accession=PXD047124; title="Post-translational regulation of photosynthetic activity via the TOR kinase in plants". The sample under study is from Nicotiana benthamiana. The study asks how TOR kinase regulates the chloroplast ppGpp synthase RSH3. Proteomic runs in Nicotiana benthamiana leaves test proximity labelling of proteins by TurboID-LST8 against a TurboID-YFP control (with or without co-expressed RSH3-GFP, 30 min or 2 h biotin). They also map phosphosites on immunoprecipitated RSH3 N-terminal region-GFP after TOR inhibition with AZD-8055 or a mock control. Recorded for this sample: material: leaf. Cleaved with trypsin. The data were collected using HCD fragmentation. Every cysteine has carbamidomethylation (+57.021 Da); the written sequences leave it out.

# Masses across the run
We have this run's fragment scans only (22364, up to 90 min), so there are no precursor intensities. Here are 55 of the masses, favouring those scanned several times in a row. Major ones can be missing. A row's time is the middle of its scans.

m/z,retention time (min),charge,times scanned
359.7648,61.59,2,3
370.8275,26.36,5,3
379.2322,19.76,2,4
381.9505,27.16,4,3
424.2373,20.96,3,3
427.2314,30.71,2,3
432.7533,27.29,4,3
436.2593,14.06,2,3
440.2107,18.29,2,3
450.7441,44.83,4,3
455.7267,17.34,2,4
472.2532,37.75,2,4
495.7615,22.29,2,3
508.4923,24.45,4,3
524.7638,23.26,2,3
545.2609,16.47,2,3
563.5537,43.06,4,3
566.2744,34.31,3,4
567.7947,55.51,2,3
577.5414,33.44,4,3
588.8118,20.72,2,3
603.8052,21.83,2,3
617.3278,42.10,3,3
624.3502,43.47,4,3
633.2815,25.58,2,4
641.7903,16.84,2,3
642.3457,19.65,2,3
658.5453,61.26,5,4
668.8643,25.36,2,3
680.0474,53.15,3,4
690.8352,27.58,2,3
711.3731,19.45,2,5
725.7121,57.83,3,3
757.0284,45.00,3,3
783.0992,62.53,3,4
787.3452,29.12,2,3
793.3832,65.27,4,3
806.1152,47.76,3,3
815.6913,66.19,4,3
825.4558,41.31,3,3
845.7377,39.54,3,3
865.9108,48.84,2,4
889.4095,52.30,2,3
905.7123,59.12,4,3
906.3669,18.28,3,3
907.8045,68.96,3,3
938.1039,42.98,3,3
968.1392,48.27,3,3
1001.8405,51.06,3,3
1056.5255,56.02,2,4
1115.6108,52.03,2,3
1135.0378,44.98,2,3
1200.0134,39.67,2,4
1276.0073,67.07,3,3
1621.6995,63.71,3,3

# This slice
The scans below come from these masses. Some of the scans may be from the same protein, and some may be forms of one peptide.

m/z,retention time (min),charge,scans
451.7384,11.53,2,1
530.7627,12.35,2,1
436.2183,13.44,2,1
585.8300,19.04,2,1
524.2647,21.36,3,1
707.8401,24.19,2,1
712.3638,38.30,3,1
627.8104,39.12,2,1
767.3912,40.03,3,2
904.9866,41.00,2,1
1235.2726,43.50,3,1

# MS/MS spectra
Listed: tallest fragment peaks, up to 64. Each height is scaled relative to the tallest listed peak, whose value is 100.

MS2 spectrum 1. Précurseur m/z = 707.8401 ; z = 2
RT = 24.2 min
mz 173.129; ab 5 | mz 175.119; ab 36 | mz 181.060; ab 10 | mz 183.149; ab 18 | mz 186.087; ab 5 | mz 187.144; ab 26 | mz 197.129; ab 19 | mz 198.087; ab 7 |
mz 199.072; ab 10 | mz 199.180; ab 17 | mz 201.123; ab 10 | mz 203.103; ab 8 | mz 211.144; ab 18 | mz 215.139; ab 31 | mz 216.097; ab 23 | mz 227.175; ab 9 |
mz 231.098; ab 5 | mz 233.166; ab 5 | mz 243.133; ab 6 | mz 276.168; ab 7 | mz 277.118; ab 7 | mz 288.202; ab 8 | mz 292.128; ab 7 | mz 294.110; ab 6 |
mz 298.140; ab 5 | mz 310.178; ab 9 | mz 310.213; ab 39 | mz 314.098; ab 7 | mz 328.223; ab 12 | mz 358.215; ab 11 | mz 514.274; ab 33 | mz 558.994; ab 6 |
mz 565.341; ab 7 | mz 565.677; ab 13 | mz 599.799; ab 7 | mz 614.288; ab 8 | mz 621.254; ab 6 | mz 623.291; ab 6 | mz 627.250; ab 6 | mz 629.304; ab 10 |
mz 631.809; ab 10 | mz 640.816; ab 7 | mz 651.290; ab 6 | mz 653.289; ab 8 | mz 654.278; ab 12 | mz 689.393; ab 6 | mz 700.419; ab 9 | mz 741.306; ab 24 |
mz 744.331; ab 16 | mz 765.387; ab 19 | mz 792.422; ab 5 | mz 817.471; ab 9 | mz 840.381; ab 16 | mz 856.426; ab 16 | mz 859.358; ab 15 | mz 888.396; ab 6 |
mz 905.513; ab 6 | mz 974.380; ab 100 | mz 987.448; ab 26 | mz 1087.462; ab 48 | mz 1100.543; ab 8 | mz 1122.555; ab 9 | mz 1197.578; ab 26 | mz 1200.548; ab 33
Annotation:
175.119,y1 +R
514.274,y6
629.304,y7 +D
744.331,y8 +D
859.358,y9 +D
974.380,y10 +D
1087.462,y11 +I
1200.548,y12 +L
215.139,b2 +IT
328.223,b3 +L
197.129,b2-H2O
310.213,b3-H2O
187.144,a2
186.087,GGA internal
199.180,LI-CO internal
227.175,LI internal
Matches: {"ITLIDDDDGPGGAR": "probable, 90%"}

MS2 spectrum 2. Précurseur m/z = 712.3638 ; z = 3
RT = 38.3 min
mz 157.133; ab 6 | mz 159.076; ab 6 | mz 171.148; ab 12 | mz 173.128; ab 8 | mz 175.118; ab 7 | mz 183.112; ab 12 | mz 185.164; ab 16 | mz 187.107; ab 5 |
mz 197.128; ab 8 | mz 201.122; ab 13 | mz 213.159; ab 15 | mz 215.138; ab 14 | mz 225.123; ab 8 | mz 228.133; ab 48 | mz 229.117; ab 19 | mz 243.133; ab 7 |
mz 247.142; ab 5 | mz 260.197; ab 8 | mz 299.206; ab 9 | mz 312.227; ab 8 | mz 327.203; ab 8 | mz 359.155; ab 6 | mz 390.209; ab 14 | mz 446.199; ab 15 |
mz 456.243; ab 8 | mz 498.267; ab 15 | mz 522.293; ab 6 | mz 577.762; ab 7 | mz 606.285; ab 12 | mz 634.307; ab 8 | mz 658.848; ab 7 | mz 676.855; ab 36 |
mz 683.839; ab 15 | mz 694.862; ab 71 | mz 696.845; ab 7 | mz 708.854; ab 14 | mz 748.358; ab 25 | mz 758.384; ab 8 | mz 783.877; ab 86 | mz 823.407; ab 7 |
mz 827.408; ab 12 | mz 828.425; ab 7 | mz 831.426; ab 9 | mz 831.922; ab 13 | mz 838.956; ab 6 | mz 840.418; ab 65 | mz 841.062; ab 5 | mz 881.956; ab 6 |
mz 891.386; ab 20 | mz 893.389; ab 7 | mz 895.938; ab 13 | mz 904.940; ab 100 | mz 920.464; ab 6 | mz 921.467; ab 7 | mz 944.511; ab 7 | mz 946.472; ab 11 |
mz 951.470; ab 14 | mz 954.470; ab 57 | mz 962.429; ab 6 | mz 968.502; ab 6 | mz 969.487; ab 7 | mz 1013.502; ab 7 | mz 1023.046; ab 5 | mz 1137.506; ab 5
Annotation:
175.118,y1 +R
390.209,y3 +QS
606.285,y5 +TD
577.762,y9^2+
634.307,y10^2+ +I
683.839,y11^2+ +V
748.358,y12^2+ +E
783.877,y13^2+ +A
840.418,y14^2+ +I
904.940,y15^2+ +E
954.470,y16^2+ +V
228.133,b3 +AGV
327.203,b4 +V
456.243,b5 +E
895.938,y15-H2O^2+
299.206,a4
185.164,VI-CO internal
201.122,VE-CO internal
213.159,VI internal
215.138,EI-CO internal
225.123,EI-H2O internal
229.117,VE internal
243.133,EI internal
Matches: {"AGVVEIAEVIYNRDTDQSR": "secure, 99%"}

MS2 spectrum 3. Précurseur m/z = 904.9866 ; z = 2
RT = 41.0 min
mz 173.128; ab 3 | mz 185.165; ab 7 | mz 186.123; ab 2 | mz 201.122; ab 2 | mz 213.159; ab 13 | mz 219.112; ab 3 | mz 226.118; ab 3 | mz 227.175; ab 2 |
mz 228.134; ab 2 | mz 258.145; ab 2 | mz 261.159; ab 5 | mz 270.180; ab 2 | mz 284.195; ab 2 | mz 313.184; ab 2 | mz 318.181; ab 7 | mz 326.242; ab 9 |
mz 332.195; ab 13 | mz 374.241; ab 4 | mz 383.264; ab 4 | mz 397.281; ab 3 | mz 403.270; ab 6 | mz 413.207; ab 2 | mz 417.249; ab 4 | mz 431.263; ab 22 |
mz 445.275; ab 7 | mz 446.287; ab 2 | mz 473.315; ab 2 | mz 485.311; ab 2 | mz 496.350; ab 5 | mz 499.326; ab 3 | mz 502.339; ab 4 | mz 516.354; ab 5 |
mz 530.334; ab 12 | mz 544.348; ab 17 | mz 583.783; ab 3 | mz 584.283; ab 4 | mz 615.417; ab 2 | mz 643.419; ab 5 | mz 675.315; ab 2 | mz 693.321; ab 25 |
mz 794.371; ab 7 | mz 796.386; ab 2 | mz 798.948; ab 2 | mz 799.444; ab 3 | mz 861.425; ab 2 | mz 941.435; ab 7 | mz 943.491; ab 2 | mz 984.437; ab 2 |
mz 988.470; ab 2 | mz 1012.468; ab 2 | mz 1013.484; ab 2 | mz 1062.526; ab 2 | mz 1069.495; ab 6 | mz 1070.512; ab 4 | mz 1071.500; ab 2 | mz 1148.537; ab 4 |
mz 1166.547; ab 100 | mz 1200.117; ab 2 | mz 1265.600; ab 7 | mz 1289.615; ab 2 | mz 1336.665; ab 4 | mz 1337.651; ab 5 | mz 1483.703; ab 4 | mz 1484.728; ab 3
Annotation:
693.321,y6
794.371,y7 +T
941.435,y8 +F
1012.468,y9 +A
1069.495,y10 +G
1166.547,y11 +P
583.783,y11^2+
1265.600,y12 +V
1336.665,y13 +A
1483.703,y14 +F
213.159,b2 +VI
326.242,b3 +L
473.315,b4 +F
544.348,b5 +A
643.419,b6 +V
675.315,y6-H2O
1148.537,y11-H2O
185.165,a2
516.354,a5
615.417,a6
219.112,FA internal
226.118,PGA internal
227.175,IL internal
261.159,LF internal
318.181,FAV internal
332.195,LFA internal
374.241,ILF internal
431.263,LFAV internal
584.283,y11^2+ M+1
Matches: {"VILFAVPGAFTPTCSTK": "secure, 99%"}

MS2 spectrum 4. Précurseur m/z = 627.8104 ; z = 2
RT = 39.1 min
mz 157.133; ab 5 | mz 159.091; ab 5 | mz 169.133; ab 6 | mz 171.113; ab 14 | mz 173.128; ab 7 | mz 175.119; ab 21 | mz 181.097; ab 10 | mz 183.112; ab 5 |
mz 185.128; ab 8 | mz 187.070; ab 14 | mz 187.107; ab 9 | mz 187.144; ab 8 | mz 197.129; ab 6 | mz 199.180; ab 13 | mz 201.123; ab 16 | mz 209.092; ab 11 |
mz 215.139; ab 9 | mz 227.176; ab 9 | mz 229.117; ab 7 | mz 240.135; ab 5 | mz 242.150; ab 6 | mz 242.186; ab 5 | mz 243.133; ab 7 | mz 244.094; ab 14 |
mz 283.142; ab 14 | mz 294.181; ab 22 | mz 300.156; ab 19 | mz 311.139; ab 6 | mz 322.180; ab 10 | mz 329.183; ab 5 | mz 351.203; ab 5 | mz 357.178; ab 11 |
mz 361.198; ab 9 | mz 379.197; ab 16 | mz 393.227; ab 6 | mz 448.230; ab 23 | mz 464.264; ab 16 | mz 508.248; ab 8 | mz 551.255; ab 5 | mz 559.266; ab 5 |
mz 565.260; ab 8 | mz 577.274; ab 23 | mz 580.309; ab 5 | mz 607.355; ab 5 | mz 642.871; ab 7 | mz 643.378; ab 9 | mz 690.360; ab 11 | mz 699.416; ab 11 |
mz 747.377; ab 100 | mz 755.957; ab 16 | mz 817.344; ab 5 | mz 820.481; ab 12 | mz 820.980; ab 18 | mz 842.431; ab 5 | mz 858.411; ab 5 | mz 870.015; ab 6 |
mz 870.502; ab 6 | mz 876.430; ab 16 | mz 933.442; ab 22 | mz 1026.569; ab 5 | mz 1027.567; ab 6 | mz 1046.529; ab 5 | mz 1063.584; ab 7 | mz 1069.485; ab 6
Annotation:
175.119,y1 +R
361.198,y2 +W
448.230,y3 +S
577.274,y4 +E
690.360,y5 +L
747.377,y6 +G
876.430,y7 +E
933.442,y8 +G
1046.529,y9 +L
209.092,b2 +(pyro)-QP
322.180,b3 +L
379.197,b4 +G
508.248,b5 +E
565.260,b6 +G
559.266,y4-H2O
858.411,y7-H2O
181.097,a2
294.181,a3
351.203,a4
171.113,LG internal
187.070,GE internal
215.139,LE-CO internal
243.133,LE internal
244.094,GEG internal
300.156,LGE internal
357.178,LGEG internal
159.091,immonium W
Matches: {"(pyro)-QPLGEGLESWR": "secure, 99%"}

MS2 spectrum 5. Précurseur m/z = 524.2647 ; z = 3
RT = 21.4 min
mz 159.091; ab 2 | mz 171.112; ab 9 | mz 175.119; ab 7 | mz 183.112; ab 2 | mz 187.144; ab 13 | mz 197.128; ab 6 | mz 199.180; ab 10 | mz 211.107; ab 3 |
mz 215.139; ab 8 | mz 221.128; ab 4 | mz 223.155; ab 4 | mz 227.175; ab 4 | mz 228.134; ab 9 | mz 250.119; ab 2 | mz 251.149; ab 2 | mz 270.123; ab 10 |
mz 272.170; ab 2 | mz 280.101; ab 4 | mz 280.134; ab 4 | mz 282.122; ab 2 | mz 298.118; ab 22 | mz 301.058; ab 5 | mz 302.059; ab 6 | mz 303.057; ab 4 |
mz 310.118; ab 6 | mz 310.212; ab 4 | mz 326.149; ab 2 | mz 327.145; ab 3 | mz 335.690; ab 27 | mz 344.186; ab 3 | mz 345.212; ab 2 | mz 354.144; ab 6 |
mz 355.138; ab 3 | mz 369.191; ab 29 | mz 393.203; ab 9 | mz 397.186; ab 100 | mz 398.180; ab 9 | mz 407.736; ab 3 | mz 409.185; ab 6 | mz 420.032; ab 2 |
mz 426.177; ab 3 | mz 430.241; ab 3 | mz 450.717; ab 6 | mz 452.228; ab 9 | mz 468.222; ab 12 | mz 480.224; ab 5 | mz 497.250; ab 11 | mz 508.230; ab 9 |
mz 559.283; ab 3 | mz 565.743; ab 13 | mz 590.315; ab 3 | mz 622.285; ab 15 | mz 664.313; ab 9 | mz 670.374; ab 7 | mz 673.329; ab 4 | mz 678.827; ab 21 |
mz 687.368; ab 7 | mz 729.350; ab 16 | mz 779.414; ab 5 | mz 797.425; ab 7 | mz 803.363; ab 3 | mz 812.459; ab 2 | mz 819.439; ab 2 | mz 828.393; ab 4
Against scan 1, the neutral mass is about 156.11 Da heavier. The peaks in common include that scan's b2 and y1. Shifted by that mass: that scan's y6 to 670.374 (y7 here).
Annotation:
175.119,y1 +R
670.374,y7
335.690,y7^2+
393.203,y8^2+ +D
450.717,y9^2+ +D
508.230,y10^2+ +D
565.743,y11^2+ +D
622.285,y12^2+ +I
678.827,y13^2+ +L
729.350,y14^2+ +T
215.139,b2 +IT
197.128,b2-H2O
310.212,b3-H2O
187.144,a2
Matches: {"ITLIDDDDGPGGARR": "secure, 99%"}

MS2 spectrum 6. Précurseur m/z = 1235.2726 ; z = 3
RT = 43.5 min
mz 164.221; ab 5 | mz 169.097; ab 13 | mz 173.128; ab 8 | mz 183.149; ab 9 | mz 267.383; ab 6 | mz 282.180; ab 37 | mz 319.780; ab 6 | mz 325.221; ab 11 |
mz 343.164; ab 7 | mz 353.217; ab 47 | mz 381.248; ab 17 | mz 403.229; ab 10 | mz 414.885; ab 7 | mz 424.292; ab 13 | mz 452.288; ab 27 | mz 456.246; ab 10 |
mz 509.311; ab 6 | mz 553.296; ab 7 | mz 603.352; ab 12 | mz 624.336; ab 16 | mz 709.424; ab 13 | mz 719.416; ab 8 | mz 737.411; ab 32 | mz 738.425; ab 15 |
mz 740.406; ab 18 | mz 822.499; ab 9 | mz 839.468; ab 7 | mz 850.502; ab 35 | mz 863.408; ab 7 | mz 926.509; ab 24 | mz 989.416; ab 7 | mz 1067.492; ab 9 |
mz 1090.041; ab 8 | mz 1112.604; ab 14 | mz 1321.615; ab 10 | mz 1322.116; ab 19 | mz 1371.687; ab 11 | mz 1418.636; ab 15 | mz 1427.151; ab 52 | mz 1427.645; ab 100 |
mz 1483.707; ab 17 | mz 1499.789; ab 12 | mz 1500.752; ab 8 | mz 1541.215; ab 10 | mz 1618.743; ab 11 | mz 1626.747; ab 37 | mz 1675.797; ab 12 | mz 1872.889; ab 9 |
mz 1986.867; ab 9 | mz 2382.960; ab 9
Annotation:
403.229,y4
603.352,y6 +SL
740.406,y7 +H
839.468,y8 +V
926.509,y9 +S
1112.604,y11 +SV
1371.687,y13 +MQ
1499.789,y14 +Q
1067.492,y19^2+
1427.151,y26^2+
1483.707,y27^2+ +I
1675.797,y31^2+
169.097,b2 +AP
282.180,b3 +I
353.217,b4 +A
452.288,b5 +V
509.311,b6 +G
624.336,b7 +D
737.411,b8 +I
850.502,b9 +I
863.408,y16-NH3^2+
1418.636,y26-NH3^2+
719.416,b8-H2O
325.221,a4
424.292,a5
709.424,a8
343.164,AVGD internal
381.248,PIAV internal
553.296,PIAVGD internal
1427.645,y26^2+ M+1
Matches: {"APIAVGDIIPDGTVSYFDEQDQMQSVSVHSLAQGK via the M+1 peak": "probable, 90%", "APIAVGDIIPDGTVSYFDEQDQ(deam)MQSVSVHSLAQGK": "outside chance, 5%"}

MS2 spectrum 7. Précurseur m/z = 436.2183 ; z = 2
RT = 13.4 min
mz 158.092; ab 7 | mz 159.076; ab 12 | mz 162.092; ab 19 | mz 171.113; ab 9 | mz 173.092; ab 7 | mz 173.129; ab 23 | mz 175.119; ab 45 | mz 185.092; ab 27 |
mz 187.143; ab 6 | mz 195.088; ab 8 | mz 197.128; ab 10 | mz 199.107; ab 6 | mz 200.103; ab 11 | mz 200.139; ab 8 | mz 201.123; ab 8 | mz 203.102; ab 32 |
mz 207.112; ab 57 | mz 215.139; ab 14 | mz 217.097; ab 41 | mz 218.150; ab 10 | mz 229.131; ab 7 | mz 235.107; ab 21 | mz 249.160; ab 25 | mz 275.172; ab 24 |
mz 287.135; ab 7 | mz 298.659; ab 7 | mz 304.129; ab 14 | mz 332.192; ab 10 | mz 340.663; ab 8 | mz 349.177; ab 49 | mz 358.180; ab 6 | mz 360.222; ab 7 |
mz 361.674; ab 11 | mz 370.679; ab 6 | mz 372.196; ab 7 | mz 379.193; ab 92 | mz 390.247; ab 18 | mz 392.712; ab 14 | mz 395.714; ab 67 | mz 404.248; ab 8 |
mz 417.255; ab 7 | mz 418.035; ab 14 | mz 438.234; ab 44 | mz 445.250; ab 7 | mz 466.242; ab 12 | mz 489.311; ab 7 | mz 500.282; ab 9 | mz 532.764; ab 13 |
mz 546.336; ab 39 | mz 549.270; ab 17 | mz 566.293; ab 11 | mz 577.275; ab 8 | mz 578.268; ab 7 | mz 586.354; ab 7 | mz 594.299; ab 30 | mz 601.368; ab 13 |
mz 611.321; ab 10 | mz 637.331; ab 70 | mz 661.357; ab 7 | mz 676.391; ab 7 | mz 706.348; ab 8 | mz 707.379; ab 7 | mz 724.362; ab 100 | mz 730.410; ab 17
Annotation:
218.150,y2 +AK
275.172,y3 +G
438.234,y4 +Y
566.293,y5 +Q
637.331,y6 +A
724.362,y7 +S
235.107,b2 +FS
200.139,y2-H2O
201.123,y2-NH3
549.270,y5-NH3
706.348,y7-H2O
217.097,b2-H2O
207.112,a2
287.135,SAQ internal
Matches: {"FSAQYGAK": "secure, 99%"}

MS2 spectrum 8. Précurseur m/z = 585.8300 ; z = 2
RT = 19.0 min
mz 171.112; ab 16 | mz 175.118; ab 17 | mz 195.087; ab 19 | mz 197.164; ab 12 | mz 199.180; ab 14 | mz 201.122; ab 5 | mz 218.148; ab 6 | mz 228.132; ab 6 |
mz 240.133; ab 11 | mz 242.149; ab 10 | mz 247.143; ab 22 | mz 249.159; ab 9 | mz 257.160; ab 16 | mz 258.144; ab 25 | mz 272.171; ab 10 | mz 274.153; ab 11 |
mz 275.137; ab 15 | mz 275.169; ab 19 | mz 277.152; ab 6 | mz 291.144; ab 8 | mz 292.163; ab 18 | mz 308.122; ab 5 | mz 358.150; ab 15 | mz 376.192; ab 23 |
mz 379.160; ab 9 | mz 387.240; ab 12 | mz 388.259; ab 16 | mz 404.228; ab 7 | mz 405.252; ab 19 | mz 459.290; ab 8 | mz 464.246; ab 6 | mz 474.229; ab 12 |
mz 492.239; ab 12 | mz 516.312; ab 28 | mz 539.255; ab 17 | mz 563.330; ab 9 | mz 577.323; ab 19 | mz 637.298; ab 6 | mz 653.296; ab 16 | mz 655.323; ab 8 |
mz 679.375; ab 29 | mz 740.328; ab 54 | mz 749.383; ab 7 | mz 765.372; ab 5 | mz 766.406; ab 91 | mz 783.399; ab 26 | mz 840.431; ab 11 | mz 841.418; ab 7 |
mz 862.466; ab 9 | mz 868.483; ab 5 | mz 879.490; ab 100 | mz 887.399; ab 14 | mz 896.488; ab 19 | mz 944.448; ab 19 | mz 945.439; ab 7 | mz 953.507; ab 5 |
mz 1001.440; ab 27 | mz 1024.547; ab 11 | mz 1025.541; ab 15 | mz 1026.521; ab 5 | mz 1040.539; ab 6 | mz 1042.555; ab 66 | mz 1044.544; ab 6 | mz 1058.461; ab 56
Annotation:
275.169,y2 +QK
388.259,y3 +L
459.290,y4 +A
516.312,y5 +G
679.375,y6 +Y
766.406,y7 +S
879.490,y8 +I
1042.555,y9 +Y
292.163,b2 +KY
405.252,b3 +I
783.399,b7
896.488,b8 +L
1024.547,b9 +Q
257.160,y2-H2O
258.144,y2-NH3
749.383,y7-NH3
862.466,y8-NH3
274.153,b2-H2O
275.137,b2-NH3
387.240,b3-H2O
201.122,IS internal
242.149,LQ internal
249.159,YI-CO internal
277.152,YI internal
308.122,SYG internal
379.160,SYGA internal
Matches: {"KYISYGALQK": "secure, 99%"}
Further peaks fit a co-eluting peptide: LGGGFSNYGGSR (2+, m/z 586.28): b2 171.112, y1 175.118, b3 228.132, y4 376.192, y5 539.255, y6 653.296, y7 740.328, y8 887.399, y10 1001.440, y11 1058.461

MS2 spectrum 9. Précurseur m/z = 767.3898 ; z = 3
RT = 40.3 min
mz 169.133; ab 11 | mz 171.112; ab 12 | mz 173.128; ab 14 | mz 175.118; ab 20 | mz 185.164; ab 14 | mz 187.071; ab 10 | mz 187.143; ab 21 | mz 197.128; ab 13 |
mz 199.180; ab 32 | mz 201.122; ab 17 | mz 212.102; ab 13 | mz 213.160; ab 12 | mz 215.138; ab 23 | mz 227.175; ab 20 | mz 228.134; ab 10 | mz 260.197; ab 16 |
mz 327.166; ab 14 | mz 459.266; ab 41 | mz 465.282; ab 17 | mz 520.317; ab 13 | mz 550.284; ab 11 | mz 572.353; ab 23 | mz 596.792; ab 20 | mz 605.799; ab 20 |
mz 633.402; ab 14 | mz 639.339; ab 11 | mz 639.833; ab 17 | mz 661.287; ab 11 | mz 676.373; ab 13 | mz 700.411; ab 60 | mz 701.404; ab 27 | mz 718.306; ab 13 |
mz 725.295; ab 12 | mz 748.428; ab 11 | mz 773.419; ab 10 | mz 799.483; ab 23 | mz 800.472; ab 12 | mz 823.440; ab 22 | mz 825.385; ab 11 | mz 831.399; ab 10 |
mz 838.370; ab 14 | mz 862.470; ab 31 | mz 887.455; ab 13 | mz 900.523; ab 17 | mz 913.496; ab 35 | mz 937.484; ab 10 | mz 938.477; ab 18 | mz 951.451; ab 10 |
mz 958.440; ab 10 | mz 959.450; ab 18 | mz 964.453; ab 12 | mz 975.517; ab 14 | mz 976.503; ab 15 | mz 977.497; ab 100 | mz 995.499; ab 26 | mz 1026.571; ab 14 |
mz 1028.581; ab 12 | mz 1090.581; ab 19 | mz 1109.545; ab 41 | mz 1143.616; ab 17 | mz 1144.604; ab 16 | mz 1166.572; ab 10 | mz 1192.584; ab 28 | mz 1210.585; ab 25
Annotation: nothing assigned
Matches: unknown

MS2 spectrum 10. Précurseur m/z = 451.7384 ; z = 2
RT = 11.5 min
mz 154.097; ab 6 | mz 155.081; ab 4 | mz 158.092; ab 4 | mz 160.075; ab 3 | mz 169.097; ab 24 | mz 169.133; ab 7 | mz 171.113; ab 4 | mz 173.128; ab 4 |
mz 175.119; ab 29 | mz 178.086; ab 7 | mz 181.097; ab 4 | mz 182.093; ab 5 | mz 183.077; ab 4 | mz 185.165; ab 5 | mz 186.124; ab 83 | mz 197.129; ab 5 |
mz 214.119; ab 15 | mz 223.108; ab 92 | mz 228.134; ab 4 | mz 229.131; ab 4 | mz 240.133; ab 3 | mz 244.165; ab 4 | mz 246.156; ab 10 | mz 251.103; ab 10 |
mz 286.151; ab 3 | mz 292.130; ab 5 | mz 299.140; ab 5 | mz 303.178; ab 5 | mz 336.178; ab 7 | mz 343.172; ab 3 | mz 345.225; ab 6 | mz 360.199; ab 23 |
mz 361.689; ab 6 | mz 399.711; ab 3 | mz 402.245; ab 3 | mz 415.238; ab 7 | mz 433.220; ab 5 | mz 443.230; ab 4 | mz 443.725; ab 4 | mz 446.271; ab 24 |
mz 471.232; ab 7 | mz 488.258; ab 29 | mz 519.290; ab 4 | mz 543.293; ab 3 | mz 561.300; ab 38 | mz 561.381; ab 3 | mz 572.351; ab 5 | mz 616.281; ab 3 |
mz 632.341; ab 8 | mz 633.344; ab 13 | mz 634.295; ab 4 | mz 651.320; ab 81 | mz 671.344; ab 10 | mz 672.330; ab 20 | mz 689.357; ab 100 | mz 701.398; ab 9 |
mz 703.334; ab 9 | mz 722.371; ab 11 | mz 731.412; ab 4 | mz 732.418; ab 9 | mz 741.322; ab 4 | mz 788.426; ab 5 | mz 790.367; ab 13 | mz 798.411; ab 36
Annotation:
175.119,y1 +R
246.156,y2 +A
345.225,y3 +V
446.271,y4 +T
561.300,y5 +D
689.357,y6 +Q
788.426,y7 +V
214.119,b2 +NV
158.092,y1-NH3
229.131,y2-NH3
543.293,y5-H2O
671.344,y6-H2O
672.330,y6-NH3
336.178,y6-H2O^2+
186.124,a2
443.230,prec-NH3^2+
171.113,VA internal
228.134,VQ internal
Matches: {"NVQDTVAR": "secure, 99%"}

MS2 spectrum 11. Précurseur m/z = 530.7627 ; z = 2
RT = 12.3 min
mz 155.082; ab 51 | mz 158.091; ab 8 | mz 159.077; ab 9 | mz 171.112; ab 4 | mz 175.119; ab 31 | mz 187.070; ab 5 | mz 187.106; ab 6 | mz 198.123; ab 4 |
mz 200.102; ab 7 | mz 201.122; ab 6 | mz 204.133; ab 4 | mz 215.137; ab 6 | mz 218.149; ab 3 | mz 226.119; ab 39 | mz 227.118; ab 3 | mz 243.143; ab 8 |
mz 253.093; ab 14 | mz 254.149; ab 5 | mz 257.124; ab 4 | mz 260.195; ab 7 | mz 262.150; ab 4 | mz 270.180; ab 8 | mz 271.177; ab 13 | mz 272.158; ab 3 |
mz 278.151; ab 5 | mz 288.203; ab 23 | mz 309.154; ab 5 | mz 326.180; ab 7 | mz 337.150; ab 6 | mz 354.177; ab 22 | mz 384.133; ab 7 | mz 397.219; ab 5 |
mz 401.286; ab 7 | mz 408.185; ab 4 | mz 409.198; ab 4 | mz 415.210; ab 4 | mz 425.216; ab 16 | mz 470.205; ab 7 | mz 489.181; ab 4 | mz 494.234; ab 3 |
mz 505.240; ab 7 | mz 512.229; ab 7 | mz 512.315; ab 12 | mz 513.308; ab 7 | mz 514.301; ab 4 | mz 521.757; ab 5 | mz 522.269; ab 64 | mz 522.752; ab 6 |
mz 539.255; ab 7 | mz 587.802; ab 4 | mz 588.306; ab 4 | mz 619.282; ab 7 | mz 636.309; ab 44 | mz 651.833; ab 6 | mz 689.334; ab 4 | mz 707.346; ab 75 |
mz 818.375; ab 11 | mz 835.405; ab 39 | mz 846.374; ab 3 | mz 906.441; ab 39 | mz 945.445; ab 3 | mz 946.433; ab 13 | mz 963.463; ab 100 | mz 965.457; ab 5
Annotation:
175.119,y1 +R
262.150,y2 +S
522.269,y4 +PY
707.346,y6 +AN
835.405,y7 +Q
906.441,y8 +A
963.463,y9 +G
155.082,b2 +PG
226.119,b3 +A
354.177,b4 +Q
425.216,b5 +A
539.255,b6 +N
636.309,b7 +P
158.091,y1-NH3
505.240,y4-NH3
689.334,y6-H2O
818.375,y7-NH3
409.198,y7-H2O^2+
945.445,y9-H2O
946.433,y9-NH3
337.150,b4-NH3
408.185,b5-NH3
619.282,b7-NH3
198.123,a3
326.180,a4
397.219,a5
521.757,prec-H2O^2+
200.102,AQ internal
257.124,GAQ internal
Matches: {"PGAQANPYSR": "secure, 99%"}

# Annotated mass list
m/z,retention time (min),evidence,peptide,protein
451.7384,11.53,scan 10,NVQDTVAR,AGO1A
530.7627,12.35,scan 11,PGAQANPYSR,RALF
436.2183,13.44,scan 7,FSAQYGAK,Glutathione reductase (A0A1U7X1E6)
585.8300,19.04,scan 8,KYISYGALQK,RALF
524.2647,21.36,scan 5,ITLIDDDDGPGGARR,AGO1A
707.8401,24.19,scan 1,ITLIDDDDGPGGAR,AGO1A
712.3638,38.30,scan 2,AGVVEIAEVIYNRDTDQSR,"31 kDa ribonucleoprotein, chloroplastic (P19683)"
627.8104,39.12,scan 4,(pyro)-QPLGEGLESWR,AGO1A
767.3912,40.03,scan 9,unlabelled,-
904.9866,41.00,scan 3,VILFAVPGAFTPTCSTK,Glutaredoxin-dependent peroxiredoxin (R9W2E1)
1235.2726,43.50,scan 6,APIAVGDIIPDGTVSYFDEQDQMQSVSVHSLAQGK via the M+1 peak,Glutaredoxin-dependent peroxiredoxin (R9W2E1)

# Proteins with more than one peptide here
- Scans 1, 4, 5 and 10: 4 peptides of Argonaute 1a (AGO1A, A0A7M1C899, Nicotiana benthamiana). These scans cover residues 276-290, 356-366 and 620-627 of its 1058 residues.
- Scans 3 and 6: 2 peptides of Glutaredoxin-dependent peroxiredoxin (R9W2E1, Nicotiana benthamiana). These scans cover residues 2-36 and 38-54 of its 162 residues.
- Scans 8 and 11: 2 peptides of Rapid alkalinization factor (RALF, Q945T0, Nicotiana tabacum). These scans cover residues 70-79 and 96-105 of its 115 residues.